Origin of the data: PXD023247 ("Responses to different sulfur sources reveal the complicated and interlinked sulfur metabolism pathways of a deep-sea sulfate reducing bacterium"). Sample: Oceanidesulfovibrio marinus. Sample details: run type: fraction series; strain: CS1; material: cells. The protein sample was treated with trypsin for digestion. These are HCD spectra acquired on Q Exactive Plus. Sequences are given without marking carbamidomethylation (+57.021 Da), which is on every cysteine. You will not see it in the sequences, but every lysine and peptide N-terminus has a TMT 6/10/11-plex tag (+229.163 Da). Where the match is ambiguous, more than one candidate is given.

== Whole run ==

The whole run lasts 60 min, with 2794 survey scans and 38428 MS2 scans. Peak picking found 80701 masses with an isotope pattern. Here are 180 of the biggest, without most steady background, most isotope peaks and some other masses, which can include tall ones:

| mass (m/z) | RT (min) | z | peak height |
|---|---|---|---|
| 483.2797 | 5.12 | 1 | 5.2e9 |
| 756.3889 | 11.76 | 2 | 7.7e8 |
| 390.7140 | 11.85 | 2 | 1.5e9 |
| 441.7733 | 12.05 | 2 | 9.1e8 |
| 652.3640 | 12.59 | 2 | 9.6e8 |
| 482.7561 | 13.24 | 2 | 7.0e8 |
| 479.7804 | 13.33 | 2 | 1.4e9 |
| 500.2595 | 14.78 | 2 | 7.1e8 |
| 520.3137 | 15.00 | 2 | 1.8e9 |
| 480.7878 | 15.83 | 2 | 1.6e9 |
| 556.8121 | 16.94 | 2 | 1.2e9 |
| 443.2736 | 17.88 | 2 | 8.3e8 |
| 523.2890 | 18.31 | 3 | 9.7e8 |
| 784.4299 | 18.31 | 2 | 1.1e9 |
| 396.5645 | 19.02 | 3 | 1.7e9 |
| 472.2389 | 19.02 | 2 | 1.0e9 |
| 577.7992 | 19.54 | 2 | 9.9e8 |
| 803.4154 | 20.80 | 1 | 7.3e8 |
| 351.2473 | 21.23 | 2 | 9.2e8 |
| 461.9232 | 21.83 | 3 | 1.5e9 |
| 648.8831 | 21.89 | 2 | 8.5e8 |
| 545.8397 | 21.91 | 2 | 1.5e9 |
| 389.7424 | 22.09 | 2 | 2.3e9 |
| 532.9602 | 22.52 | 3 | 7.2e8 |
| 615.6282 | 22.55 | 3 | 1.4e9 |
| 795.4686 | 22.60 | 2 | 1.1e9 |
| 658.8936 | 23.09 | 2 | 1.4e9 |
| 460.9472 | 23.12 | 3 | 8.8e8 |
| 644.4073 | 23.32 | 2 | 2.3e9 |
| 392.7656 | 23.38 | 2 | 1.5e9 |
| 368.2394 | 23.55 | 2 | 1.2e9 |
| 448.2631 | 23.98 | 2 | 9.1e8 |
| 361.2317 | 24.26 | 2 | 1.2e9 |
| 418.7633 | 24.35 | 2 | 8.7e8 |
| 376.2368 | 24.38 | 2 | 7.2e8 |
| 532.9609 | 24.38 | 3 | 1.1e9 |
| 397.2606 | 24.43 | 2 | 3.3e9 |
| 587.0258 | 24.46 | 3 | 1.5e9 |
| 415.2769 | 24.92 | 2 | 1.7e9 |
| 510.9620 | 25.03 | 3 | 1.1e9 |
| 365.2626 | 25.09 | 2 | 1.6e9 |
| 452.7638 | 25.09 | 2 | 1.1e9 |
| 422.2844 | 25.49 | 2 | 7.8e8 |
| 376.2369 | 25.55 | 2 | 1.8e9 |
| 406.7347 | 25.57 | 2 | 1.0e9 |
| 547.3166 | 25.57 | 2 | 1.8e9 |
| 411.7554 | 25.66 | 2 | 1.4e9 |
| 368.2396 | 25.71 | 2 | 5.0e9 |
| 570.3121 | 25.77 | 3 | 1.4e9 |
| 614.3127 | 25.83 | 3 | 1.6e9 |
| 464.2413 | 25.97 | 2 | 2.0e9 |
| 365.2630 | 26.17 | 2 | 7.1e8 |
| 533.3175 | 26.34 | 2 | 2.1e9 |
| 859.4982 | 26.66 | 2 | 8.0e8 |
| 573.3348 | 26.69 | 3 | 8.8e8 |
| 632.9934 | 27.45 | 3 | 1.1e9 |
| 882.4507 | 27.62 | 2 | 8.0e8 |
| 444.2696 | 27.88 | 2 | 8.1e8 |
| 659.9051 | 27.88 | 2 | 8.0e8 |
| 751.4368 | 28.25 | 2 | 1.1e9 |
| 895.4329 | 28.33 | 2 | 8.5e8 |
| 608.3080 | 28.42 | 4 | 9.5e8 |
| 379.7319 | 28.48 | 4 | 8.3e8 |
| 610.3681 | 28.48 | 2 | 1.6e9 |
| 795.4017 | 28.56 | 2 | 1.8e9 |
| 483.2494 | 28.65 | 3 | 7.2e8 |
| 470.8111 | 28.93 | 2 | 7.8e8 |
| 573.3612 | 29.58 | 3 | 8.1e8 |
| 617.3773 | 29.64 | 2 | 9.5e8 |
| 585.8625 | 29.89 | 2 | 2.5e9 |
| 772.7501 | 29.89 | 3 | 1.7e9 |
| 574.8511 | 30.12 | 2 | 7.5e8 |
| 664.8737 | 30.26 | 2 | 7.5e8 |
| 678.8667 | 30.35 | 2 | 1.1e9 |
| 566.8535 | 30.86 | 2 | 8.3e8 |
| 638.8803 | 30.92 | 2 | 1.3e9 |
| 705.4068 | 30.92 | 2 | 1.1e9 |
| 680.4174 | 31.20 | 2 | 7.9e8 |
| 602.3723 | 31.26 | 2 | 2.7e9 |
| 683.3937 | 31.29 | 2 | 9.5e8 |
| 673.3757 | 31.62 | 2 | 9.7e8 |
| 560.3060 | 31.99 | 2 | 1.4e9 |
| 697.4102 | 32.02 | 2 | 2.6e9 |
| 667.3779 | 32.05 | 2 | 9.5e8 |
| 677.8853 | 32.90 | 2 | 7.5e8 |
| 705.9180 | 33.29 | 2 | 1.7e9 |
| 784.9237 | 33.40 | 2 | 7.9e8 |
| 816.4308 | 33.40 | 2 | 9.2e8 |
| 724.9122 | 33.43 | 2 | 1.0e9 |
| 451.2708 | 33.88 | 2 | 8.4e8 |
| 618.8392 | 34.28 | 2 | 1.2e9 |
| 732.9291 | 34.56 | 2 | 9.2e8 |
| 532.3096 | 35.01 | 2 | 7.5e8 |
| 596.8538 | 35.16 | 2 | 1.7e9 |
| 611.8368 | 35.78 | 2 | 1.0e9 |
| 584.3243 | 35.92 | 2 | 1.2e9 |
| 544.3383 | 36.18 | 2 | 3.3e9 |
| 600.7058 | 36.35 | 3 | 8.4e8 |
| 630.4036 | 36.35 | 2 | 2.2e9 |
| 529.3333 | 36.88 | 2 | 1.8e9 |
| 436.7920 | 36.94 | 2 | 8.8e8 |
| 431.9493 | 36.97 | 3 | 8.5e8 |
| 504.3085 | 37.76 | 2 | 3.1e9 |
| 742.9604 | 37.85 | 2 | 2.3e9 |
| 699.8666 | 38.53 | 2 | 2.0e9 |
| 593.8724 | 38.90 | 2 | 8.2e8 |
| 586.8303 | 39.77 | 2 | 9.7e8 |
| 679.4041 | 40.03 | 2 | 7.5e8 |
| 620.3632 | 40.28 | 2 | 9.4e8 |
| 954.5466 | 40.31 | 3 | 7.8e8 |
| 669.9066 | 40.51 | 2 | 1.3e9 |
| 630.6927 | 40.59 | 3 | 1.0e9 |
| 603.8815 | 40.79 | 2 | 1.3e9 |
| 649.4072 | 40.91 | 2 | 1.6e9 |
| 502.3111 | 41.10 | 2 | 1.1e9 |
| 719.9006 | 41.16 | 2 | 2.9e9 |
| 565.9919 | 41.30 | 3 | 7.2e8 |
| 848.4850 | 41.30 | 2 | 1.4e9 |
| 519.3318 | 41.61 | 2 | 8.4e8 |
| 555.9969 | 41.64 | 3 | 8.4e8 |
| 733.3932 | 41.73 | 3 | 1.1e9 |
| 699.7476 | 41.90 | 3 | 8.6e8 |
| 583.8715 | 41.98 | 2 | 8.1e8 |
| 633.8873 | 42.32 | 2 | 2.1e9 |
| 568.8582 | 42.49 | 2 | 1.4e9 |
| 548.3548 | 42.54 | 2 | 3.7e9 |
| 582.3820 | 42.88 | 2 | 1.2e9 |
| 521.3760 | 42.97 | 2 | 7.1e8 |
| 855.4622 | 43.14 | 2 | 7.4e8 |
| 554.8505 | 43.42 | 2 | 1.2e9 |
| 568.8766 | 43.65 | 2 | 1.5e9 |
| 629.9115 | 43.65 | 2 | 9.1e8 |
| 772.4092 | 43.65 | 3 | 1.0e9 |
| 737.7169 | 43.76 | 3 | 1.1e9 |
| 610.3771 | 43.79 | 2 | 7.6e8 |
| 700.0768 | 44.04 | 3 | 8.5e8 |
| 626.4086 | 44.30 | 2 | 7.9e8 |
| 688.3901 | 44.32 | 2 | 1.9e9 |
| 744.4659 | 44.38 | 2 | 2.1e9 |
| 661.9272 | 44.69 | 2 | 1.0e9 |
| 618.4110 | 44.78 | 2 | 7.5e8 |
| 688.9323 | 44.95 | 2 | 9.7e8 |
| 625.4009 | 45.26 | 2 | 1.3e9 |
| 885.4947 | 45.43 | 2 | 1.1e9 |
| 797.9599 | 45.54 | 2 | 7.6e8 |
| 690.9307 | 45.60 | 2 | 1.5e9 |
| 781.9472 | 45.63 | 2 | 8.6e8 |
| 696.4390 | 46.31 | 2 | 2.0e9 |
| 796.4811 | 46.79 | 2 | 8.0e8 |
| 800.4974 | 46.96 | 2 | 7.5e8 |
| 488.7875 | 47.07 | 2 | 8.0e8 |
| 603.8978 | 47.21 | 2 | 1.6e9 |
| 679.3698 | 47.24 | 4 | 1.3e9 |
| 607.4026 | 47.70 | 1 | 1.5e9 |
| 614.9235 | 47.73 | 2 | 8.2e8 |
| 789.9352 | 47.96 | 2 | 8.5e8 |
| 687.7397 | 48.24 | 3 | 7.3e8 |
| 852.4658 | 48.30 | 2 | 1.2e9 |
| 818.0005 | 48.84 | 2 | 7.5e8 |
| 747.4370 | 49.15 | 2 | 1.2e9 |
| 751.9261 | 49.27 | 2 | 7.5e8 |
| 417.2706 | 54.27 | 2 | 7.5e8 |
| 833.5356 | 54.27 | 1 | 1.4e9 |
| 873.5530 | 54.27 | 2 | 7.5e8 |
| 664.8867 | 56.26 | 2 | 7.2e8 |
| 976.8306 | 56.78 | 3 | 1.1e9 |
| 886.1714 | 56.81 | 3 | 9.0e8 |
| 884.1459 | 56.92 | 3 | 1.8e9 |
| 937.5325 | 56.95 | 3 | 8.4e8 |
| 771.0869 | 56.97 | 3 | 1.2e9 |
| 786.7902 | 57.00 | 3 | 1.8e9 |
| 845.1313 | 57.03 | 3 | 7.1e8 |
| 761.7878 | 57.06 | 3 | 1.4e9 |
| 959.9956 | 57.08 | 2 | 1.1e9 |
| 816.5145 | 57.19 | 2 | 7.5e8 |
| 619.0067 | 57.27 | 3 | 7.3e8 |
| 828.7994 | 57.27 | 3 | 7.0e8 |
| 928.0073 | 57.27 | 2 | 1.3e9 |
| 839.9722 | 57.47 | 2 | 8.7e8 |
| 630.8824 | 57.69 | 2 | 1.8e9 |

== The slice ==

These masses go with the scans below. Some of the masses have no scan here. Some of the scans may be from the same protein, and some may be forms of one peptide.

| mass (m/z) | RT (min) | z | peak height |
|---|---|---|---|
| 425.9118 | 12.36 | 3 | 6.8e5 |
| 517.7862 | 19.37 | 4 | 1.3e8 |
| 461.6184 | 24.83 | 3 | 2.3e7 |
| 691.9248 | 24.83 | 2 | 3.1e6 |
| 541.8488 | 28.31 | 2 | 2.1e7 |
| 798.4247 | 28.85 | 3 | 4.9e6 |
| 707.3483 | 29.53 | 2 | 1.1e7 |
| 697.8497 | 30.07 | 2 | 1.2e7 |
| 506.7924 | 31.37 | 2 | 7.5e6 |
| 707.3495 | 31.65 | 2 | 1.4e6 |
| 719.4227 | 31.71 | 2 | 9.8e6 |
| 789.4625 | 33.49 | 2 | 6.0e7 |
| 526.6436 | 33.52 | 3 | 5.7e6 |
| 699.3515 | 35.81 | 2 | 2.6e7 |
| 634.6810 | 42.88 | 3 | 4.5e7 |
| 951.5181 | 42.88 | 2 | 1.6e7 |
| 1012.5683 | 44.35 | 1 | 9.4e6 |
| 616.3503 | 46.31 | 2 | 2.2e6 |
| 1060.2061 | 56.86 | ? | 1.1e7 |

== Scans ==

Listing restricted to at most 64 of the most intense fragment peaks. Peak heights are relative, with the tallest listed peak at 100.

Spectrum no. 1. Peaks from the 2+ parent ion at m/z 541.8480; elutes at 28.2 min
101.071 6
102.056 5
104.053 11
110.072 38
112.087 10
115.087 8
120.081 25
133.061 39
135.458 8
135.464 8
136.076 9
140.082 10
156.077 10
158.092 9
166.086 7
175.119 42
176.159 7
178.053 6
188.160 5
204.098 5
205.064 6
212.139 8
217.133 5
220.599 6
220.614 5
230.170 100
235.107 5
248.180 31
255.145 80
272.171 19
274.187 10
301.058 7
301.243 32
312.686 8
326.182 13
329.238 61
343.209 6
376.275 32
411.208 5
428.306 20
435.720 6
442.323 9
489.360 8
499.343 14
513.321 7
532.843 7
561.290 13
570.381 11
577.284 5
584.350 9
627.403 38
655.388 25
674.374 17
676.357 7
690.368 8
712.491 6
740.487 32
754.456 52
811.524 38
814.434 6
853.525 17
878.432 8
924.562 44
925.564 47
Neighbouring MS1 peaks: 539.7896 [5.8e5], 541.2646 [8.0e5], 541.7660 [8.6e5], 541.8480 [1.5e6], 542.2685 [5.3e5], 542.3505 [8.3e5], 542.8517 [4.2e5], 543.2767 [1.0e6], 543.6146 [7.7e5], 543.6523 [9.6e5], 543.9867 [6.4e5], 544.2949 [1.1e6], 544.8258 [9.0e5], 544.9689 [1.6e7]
Marked peaks: 175.119 y_1; 272.171 y_2; 343.209 y_3; 584.350 y_6; 655.388 y_7; 754.456 y_8; 329.238 b_1; 428.306 b_2; 499.343 b_3; 570.381 b_4; 627.403 b_5; 740.487 b_6; 811.524 b_7; 158.092 y_1-NH3; 255.145 y_2-NH3; 326.182 y_3-NH3; 301.243 a_1; 712.491 a_6; 532.843 parent-H2O++; 112.087 immonium R-NH3; 230.170 whole tag
ID: VVAAGLAPR, probability 99%
Source protein: S-adenosylmethionine synthase (metK, A0A6P1ZJX8)

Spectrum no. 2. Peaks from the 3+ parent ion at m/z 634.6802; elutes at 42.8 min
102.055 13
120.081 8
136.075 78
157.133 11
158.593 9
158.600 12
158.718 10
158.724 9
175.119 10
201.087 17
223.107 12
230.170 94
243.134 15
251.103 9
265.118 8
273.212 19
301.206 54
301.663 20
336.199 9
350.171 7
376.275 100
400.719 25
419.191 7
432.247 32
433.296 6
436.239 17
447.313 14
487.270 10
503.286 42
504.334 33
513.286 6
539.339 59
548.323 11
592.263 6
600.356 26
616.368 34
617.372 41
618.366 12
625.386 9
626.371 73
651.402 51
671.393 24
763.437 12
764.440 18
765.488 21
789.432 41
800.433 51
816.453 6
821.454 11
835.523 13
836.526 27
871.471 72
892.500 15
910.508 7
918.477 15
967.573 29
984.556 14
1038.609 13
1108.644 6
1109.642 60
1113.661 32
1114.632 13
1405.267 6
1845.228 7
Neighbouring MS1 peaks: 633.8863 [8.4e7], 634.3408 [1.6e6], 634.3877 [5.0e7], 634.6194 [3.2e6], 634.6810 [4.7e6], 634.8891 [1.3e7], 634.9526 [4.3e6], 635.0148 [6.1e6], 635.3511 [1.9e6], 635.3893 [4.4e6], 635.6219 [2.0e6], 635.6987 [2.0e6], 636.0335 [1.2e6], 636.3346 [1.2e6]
Marked peaks: 376.275 y_1; 539.339 y_2; 626.371 y_3; 789.432 y_4; 918.477 y_5; 487.270 b_2; 600.356 b_3; 671.393 b_4; 800.433 b_5; 871.471 b_6; 984.556 b_7; 102.055 immonium E; 136.075 immonium Y; 230.170 whole tag
ID: QELAEAIEYSYK, probability 99%
Source protein: MBL fold metallo-hydrolase (DQK91_08175, A0A6P1ZHB3)
Likely interfering peptide: AMAIFGAK, 2+, precursor 633.89. Ions: 432.247 b_2; 447.313 y_2; 503.286 b_3; 504.334 y_3; 616.368 b_4; 651.402 y_4; 763.437 b_5; 835.523 y_6

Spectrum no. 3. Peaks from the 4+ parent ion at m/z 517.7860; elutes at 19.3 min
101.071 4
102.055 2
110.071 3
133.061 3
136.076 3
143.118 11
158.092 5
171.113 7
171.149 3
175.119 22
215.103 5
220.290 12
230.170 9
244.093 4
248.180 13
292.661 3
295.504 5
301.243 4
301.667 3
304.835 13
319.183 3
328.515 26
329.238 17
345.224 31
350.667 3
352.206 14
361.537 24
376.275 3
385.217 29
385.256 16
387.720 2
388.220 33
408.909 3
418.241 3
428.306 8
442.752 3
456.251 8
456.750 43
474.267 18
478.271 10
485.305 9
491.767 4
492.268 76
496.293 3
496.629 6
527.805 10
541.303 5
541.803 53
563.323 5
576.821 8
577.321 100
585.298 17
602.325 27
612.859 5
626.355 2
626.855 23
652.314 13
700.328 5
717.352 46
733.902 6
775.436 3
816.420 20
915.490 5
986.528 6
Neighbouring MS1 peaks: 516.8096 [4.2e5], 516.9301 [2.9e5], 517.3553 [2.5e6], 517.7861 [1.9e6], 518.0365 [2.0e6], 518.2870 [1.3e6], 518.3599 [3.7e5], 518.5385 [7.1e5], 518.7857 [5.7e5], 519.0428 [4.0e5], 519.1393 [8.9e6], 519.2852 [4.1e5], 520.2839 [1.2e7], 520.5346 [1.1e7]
Marked peaks: none made
ID: no confident match

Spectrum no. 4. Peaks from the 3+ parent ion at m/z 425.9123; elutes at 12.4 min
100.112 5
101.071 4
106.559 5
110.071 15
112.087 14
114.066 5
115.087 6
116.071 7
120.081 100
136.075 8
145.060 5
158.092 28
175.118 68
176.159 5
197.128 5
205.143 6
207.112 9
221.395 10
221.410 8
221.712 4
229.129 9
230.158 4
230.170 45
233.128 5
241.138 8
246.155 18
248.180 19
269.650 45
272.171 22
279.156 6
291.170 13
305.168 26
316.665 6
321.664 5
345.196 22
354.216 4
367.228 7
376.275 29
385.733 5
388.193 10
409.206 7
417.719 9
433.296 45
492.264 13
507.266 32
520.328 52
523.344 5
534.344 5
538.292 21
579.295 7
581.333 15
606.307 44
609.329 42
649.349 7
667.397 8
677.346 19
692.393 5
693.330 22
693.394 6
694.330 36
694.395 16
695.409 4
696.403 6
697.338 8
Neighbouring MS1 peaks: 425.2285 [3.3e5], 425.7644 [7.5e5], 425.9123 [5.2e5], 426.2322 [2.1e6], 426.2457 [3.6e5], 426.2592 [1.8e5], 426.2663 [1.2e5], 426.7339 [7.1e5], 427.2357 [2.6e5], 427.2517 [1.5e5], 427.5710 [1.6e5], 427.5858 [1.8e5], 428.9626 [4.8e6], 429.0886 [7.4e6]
Marked peaks: 376.275 y_1; 433.296 y_2; 520.328 y_3; 667.397 y_4; 367.228 b_1; 241.138 b_3++; 538.292 b_4; 269.650 b_4++; 609.329 b_5; 305.168 b_5++; 581.333 a_5; 110.071 immonium H; 120.081 immonium F; 230.170 whole tag
ID: HGGGAFSGK, probability 99%
Source protein: S-adenosylmethionine synthase (metK, A0A6P1ZJX8)

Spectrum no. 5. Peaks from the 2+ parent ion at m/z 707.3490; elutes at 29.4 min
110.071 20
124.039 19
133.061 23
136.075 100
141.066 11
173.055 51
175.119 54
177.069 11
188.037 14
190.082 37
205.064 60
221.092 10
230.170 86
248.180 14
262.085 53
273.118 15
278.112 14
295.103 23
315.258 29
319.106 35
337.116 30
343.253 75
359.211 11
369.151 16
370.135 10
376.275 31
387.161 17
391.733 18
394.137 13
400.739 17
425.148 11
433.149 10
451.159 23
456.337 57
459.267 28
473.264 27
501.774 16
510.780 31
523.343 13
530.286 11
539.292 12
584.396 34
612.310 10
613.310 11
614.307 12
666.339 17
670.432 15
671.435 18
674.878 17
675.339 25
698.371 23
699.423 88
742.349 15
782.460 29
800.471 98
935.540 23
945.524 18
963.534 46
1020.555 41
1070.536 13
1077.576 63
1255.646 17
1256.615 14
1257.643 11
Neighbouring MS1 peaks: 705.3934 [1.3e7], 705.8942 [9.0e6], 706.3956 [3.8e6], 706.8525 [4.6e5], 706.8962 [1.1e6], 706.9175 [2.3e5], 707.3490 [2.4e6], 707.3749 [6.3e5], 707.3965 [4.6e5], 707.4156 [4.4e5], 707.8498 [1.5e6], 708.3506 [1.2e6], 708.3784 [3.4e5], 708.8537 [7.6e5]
Marked peaks: 133.061 y_1; 190.082 y_2; 337.116 y_3; 394.137 y_4; 451.159 y_5; 343.253 b_1; 456.337 b_2; 584.396 b_3; 699.423 b_4; 800.471 b_5; 963.534 b_6; 1020.555 b_7; 1077.576 b_8; 173.055 y_2-NH3; 273.118 y_3-CH4SO; 319.106 y_3-H2O; 387.161 y_5-CH4SO; 782.460 b_5-H2O; 945.524 b_6-H2O; 315.258 a_1; 935.540 a_6; 177.069 int GM[Oxidation]-CO; 205.064 int GM[Oxidation]; 221.092 int YG; 262.085 int GGM[Oxidation]; 278.112 int YGG; 425.148 int YGGM[Oxidation]; 136.075 immonium Y; 230.170 whole tag
ID: IIQDTYGGM[Oxidation]GN, probability 99%
Source protein: S-adenosylmethionine synthase (metK, A0A6P1ZJX8)

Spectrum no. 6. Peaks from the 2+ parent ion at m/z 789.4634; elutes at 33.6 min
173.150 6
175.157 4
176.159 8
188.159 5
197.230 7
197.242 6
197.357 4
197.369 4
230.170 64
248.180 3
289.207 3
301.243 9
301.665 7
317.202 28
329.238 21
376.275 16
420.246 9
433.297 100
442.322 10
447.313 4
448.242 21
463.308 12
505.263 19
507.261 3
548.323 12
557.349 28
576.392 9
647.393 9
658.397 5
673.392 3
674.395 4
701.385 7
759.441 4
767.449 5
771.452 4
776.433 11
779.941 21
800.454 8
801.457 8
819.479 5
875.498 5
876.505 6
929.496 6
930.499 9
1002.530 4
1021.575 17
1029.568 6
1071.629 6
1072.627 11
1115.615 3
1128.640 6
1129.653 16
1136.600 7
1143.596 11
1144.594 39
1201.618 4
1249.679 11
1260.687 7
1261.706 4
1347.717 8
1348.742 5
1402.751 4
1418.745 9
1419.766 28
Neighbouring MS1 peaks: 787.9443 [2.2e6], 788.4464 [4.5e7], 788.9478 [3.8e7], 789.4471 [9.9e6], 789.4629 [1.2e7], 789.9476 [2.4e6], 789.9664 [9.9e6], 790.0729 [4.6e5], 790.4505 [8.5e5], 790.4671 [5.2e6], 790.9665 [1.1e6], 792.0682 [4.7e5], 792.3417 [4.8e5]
Marked peaks: 376.275 y_1; 463.308 y_2; 576.392 y_3; 819.479 y_5; 1021.575 y_7; 1136.600 y_8; 1249.679 y_9; 329.238 b_1; 442.322 b_2; 557.349 b_3; 658.397 b_4; 759.441 b_5; 1002.530 b_7; 1115.615 b_8; 301.243 a_1; 230.170 whole tag
ID: VLDTTNELSK, probability 99%
Source protein: MBL fold metallo-hydrolase (DQK91_08175, A0A6P1ZHB3)

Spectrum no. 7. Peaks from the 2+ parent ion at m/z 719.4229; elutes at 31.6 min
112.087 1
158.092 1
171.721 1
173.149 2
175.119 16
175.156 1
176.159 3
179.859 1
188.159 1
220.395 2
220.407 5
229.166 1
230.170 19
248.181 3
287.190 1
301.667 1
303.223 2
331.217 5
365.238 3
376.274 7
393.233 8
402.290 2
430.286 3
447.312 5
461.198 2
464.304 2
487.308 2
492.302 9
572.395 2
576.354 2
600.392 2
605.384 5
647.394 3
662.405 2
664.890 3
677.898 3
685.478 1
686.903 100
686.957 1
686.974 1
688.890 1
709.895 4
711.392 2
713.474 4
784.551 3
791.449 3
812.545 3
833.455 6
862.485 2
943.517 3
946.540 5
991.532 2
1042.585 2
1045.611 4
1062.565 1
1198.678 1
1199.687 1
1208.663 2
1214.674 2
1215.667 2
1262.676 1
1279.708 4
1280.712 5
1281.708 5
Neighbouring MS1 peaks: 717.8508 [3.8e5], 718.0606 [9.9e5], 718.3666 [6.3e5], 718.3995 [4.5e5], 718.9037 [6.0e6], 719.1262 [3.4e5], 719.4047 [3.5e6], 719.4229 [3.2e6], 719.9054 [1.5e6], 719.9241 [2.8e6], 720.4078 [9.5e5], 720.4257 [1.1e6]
Marked peaks: 376.274 y_1; 447.312 y_2; 576.354 y_3; 647.394 y_4; 833.455 y_6; 946.540 y_7; 1045.611 y_8; 393.233 b_1; 492.302 b_2; 605.384 b_3; 662.405 b_4; 791.449 b_5; 862.485 b_6; 991.532 b_7; 1062.565 b_8; 430.286 y_2-NH3; 365.238 a_1; 464.304 a_2; 230.170 whole tag
ID: YVLGEAEAK, probability 99%
Source protein: MBL fold metallo-hydrolase (DQK91_08175, A0A6P1ZHB3)

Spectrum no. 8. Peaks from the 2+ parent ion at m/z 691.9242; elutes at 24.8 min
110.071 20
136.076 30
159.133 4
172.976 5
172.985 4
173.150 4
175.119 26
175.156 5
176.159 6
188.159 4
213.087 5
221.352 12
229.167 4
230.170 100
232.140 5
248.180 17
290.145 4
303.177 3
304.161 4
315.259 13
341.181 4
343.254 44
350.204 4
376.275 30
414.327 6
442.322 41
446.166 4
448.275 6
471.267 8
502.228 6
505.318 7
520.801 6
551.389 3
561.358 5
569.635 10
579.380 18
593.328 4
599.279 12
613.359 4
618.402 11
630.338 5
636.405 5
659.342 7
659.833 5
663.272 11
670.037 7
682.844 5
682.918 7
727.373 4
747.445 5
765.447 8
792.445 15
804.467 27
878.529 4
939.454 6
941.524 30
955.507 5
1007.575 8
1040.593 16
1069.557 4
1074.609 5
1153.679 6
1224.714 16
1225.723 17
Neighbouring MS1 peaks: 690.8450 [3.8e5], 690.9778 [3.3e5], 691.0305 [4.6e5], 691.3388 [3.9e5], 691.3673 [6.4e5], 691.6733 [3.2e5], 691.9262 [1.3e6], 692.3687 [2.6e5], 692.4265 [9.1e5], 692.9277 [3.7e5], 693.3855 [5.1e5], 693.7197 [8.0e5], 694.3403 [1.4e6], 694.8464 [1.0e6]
Marked peaks: 376.275 y_1; 505.318 y_2; 618.402 y_3; 747.445 y_4; 804.467 y_5; 941.524 y_6; 471.267 y_6++; 1040.593 y_7; 520.801 y_7++; 343.254 b_1; 442.322 b_2; 579.380 b_3; 636.405 b_4; 765.447 b_5; 878.529 b_6; 1007.575 b_7; 315.259 a_1; 414.327 a_2; 551.389 a_3; 682.918 parent-H2O++; 110.071 immonium H; 230.170 whole tag
ID: LVHGELEK, probability 99%
Source protein: MBL fold metallo-hydrolase (DQK91_08175, A0A6P1ZHB3)

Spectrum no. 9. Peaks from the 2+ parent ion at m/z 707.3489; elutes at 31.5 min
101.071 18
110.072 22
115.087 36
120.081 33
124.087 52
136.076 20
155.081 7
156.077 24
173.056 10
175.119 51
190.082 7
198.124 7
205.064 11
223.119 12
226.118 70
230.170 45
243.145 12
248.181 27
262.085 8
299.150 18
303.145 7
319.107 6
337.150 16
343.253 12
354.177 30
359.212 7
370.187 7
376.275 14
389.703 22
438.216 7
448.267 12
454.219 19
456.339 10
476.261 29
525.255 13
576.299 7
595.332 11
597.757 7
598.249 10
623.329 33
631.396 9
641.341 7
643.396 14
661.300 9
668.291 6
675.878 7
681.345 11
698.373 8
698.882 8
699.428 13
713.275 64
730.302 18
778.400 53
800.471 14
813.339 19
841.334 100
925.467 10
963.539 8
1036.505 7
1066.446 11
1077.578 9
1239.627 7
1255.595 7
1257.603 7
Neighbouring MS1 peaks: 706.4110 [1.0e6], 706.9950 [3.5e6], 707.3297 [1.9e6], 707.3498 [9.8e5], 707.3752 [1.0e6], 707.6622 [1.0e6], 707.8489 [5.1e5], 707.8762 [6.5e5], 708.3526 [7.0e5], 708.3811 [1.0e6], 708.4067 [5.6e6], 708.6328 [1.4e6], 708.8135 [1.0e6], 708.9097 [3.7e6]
Same precursor as scan 5, but 2 min later. Shared peaks include that scan's b_1, b_2, b_4, b_5, b_6, b_8 and y_2.
Marked peaks: 190.082 y_2; 343.253 b_1; 456.339 b_2; 699.428 b_4; 800.471 b_5; 963.539 b_6; 1077.578 b_8; 173.056 y_2-NH3; 319.107 y_3-H2O; 101.071 immonium Q; 136.076 immonium Y; 230.170 whole tag
ID: IIQDTYGGM[Oxidation]GN, probability 85%
Source protein: S-adenosylmethionine synthase (metK, A0A6P1ZJX8)

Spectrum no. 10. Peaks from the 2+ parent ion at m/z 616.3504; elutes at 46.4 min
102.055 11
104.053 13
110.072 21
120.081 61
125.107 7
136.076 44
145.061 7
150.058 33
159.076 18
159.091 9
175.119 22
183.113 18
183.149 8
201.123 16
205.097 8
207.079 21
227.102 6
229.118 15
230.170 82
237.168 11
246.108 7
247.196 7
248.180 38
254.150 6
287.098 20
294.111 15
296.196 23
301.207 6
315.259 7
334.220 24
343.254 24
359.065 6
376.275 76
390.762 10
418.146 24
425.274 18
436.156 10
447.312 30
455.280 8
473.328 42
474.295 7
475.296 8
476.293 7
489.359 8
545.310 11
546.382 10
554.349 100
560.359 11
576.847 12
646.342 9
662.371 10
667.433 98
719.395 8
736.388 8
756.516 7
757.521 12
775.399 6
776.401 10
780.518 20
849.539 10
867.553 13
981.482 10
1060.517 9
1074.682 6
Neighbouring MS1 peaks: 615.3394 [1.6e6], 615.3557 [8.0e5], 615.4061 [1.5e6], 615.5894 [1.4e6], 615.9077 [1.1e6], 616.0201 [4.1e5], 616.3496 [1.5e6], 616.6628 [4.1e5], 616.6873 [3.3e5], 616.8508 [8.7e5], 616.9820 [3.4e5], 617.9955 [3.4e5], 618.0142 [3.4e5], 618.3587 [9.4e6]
Marked peaks: 150.058 y_1; 207.079 y_2; 294.111 y_3; 455.280 b_3; 554.349 b_4; 667.433 b_5; 780.518 b_6; 867.553 b_7; 849.539 b_7-H2O; 246.108 int SAS; 104.053 immonium M; 230.170 whole tag
ID: GPAVIISASGM, probability 99%
Source protein: MBL fold metallo-hydrolase (DQK91_08175, A0A6P1ZHB3)

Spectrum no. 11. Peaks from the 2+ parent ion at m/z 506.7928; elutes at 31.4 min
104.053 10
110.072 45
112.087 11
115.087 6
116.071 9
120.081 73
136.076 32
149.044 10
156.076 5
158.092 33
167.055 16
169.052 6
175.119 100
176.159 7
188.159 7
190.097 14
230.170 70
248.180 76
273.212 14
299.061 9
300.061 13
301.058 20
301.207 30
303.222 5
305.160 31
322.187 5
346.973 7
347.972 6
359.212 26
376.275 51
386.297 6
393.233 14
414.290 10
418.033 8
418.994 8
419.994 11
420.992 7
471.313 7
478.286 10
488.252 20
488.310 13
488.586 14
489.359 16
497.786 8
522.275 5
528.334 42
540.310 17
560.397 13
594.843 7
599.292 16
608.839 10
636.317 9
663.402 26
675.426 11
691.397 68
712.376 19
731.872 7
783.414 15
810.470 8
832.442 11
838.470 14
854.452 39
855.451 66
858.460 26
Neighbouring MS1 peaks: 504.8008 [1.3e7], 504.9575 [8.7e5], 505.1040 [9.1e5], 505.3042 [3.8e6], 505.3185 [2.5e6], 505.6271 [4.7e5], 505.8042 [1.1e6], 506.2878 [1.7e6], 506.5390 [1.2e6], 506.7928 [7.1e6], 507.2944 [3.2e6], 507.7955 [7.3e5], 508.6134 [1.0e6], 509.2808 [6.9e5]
Marked peaks: 175.119 y_1; 322.187 y_2; 599.292 y_5; 712.376 y_6; 301.207 b_1; 414.290 b_2; 471.313 b_3; 528.334 b_4; 691.397 b_5; 838.470 b_6; 158.092 y_1-NH3; 305.160 y_2-NH3; 273.212 a_1; 386.297 a_2; 663.402 a_5; 810.470 a_6; 497.786 parent-H2O++; 112.087 immonium R-NH3; 120.081 immonium F; 136.076 immonium Y; 230.170 whole tag
ID: ALGGYFR, probability 99%
Source protein: PLD phosphodiesterase domain-containing protein (E8L03_04965, A0ABX6NCK8)

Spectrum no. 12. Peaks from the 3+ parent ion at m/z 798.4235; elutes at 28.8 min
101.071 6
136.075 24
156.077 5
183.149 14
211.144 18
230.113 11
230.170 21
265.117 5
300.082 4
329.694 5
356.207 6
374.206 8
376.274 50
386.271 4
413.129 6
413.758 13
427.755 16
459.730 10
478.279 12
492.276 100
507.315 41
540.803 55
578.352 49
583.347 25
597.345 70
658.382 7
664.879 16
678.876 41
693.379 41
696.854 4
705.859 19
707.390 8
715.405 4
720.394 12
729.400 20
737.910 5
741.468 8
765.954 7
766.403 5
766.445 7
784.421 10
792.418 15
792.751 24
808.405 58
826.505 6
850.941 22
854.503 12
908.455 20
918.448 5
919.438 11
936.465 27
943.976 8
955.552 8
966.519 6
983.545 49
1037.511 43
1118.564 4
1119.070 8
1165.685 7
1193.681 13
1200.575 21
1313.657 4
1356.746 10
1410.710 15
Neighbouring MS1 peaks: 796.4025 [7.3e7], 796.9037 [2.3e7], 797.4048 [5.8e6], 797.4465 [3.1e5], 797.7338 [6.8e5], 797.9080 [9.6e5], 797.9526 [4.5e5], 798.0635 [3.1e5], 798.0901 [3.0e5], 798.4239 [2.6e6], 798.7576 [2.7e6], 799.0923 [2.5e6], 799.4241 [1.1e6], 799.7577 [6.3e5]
Marked peaks: 376.274 y_1; 507.315 y_2; 578.352 y_3; 693.379 y_4; 808.405 y_5; 936.465 y_6; 1037.511 y_7; 1200.575 y_8; 1313.657 y_9; 1410.710 y_10; 705.859 y_10++; 386.271 b_1; 658.382 b_4; 329.694 b_4++; 854.503 b_6; 427.755 b_6++; 983.545 b_7; 492.276 b_7++; 540.803 b_8++; 1193.681 b_9; 597.345 b_9++; 1356.746 b_10; 678.876 b_10++; 729.400 b_11++; 850.941 b_13++; 908.455 b_14++; 943.976 b_15++; 918.448 y_6-H2O; 919.438 y_6-NH3; 459.730 y_6-H2O++; 696.854 y_10-H2O++; 966.519 b_7-NH3; 720.394 b_11-H2O++; 784.421 b_12-H2O++; 826.505 a_6; 955.552 a_7; 1165.685 a_9; 792.418 parent-H2O+++; 792.751 parent-NH3+++; 183.149 int PL-CO; 211.144 int PL; 230.113 int TQ; 265.117 int YT; 374.206 int PLY; 101.071 immonium Q; 136.075 immonium Y; 230.170 whole tag
ID: RGNTPVEPLYTQDDAMK, probability 99%
Source protein: MBL fold metallo-hydrolase (DQK91_08175, A0A6P1ZHB3)

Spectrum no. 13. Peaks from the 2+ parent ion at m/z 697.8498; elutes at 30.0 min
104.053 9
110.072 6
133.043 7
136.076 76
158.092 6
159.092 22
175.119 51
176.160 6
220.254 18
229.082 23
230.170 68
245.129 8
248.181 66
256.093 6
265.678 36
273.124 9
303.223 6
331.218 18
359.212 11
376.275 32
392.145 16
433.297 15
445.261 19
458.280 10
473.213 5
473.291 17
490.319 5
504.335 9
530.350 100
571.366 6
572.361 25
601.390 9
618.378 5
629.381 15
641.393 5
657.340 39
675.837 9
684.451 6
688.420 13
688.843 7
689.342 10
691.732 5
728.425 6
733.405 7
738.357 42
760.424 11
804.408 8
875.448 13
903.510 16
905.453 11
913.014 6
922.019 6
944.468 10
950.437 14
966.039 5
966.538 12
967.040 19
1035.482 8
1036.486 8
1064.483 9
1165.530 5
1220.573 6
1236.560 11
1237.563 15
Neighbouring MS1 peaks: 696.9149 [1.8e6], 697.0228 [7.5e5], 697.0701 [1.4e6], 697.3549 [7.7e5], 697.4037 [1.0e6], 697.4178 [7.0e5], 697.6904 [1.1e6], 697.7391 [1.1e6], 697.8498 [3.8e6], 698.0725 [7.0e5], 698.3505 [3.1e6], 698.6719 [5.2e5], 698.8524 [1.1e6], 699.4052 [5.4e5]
Marked peaks: 175.119 y_1; 738.357 y_5; 950.437 y_7; 1064.483 y_8; 331.218 b_1; 445.261 b_2; 657.340 b_4; 804.408 b_5; 905.453 b_6; 1220.573 b_8; 158.092 y_1-NH3; 473.213 y_3-NH3; 303.223 a_1; 688.843 parent-H2O++; 689.342 parent-NH3++; 159.092 immonium W; 230.170 whole tag
ID: TNPDFTWER, probability 99%
Source protein: S-adenosylmethionine synthase (metK, A0A6P1ZJX8)

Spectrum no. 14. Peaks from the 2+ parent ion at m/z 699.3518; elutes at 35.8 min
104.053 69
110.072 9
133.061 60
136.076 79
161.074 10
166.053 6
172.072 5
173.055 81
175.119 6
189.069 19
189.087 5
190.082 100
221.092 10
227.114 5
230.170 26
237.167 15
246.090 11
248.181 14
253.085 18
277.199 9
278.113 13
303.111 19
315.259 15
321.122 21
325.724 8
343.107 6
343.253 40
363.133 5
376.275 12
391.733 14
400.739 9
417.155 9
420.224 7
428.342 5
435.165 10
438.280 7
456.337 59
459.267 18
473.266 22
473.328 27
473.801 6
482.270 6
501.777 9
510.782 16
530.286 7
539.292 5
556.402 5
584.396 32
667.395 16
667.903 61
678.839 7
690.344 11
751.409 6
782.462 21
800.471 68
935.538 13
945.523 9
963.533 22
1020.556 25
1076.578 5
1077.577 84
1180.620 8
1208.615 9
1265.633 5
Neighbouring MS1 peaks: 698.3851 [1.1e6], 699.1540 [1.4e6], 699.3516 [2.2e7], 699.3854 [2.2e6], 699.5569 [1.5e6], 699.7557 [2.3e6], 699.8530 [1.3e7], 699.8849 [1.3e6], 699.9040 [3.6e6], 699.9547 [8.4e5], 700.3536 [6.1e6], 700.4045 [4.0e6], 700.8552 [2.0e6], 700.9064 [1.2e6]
Against scan 9, the neutral mass is about 15.99 Da lighter. Recurring here: scan 9's b_1, b_2, b_5, b_6, b_8 and y_2.
Marked peaks: 133.061 y_1; 190.082 y_2; 321.122 y_3; 435.165 y_5; 343.253 b_1; 456.337 b_2; 584.396 b_3; 800.471 b_5; 963.533 b_6; 1020.556 b_7; 1077.577 b_8; 1208.615 b_9; 1265.633 b_10; 172.072 y_2-H2O; 173.055 y_2-NH3; 303.111 y_3-H2O; 782.462 b_5-H2O; 945.523 b_6-H2O; 315.259 a_1; 428.342 a_2; 556.402 a_3; 935.538 a_6; 1180.620 a_9; 690.344 parent-H2O++; 161.074 int GM-CO; 189.069 int GM; 221.092 int YG; 246.090 int GGM; 278.113 int YGG; 104.053 immonium M; 136.076 immonium Y; 230.170 whole tag
ID: IIQDTYGGMGN, probability 99%
Source protein: S-adenosylmethionine synthase (metK, A0A6P1ZJX8)

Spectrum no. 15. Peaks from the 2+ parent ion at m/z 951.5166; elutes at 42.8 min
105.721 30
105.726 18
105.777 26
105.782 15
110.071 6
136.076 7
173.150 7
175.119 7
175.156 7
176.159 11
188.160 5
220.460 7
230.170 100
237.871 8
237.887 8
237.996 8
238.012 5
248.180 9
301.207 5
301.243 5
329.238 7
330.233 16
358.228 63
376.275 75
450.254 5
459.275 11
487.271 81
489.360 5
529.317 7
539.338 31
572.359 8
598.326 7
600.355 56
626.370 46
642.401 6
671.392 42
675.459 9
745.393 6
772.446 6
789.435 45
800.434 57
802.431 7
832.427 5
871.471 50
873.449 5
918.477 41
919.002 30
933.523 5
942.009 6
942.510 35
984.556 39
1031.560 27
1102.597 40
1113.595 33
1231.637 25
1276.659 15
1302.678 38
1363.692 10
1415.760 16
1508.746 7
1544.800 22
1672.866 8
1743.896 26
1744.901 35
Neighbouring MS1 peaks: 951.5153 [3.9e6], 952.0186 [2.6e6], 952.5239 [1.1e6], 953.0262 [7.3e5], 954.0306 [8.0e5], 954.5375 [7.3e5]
Same neutral mass as scan 2, at another charge and at about the same time. Shared peaks include that scan's b_5, b_6, b_7, y_1, y_2, y_3, y_4 and y_5.
Marked peaks: 376.275 y_1; 539.338 y_2; 626.370 y_3; 789.435 y_4; 918.477 y_5; 1031.560 y_6; 1102.597 y_7; 1231.637 y_8; 1302.678 y_9; 1415.760 y_10; 1544.800 y_11; 358.228 b_1; 487.271 b_2; 600.355 b_3; 671.392 b_4; 800.434 b_5; 871.471 b_6; 984.556 b_7; 1113.595 b_8; 1276.659 b_9; 1363.692 b_10; 1508.746 b_11-H2O; 330.233 a_1; 459.275 a_2; 572.359 a_3; 942.510 parent-H2O++; 136.076 immonium Y; 230.170 whole tag
ID: QELAEAIEYSYK, probability 99%
Source protein: MBL fold metallo-hydrolase (DQK91_08175, A0A6P1ZHB3)

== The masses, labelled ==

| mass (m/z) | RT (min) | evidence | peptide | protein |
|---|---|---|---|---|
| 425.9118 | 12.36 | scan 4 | HGGGAFSGK | metK |
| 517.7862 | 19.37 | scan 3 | unknown | - |
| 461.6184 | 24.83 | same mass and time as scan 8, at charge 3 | LVHGELEK | MBL fold metallo-hydrolase (A0A6P1ZHB3) |
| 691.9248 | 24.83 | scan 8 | LVHGELEK | MBL fold metallo-hydrolase (A0A6P1ZHB3) |
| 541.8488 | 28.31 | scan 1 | VVAAGLAPR | metK |
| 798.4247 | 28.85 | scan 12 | RGNTPVEPLYTQDDAMK | MBL fold metallo-hydrolase (A0A6P1ZHB3) |
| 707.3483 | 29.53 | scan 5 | IIQDTYGGM[Oxidation]GN | metK |
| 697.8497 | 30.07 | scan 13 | TNPDFTWER | metK |
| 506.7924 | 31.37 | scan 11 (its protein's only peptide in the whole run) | ALGGYFR | PLD phosphodiesterase domain-containing protein (A0ABX6NCK8) (rests on one peptide) |
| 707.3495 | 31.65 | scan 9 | IIQDTYGGM[Oxidation]GN | metK |
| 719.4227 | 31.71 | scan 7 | YVLGEAEAK | MBL fold metallo-hydrolase (A0A6P1ZHB3) |
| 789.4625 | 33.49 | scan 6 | VLDTTNELSK | MBL fold metallo-hydrolase (A0A6P1ZHB3) |
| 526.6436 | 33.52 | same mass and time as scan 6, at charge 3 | VLDTTNELSK | MBL fold metallo-hydrolase (A0A6P1ZHB3) |
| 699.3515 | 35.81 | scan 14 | IIQDTYGGMGN | metK |
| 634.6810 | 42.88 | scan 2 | QELAEAIEYSYK | MBL fold metallo-hydrolase (A0A6P1ZHB3) |
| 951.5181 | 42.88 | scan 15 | QELAEAIEYSYK | MBL fold metallo-hydrolase (A0A6P1ZHB3) |
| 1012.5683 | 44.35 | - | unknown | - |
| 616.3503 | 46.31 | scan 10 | GPAVIISASGM | MBL fold metallo-hydrolase (A0A6P1ZHB3) |
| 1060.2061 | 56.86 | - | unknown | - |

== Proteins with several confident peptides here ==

- Scans 1, 4, 5, 9, 13 and 14: 4 peptides of S-adenosylmethionine synthase (metK, A0A6P1ZJX8). These scans cover residues 251-270, 290-298 and 368-376 of its 389 residues.
- Scans 2, 6, 7, 8, 10, 12 and 15: 6 peptides of MBL fold metallo-hydrolase (DQK91_08175, A0A6P1ZHB3). These scans cover residues 117-133, 237-248, 343-353, 440-447, 497-505 and 531-540 of its 545 residues.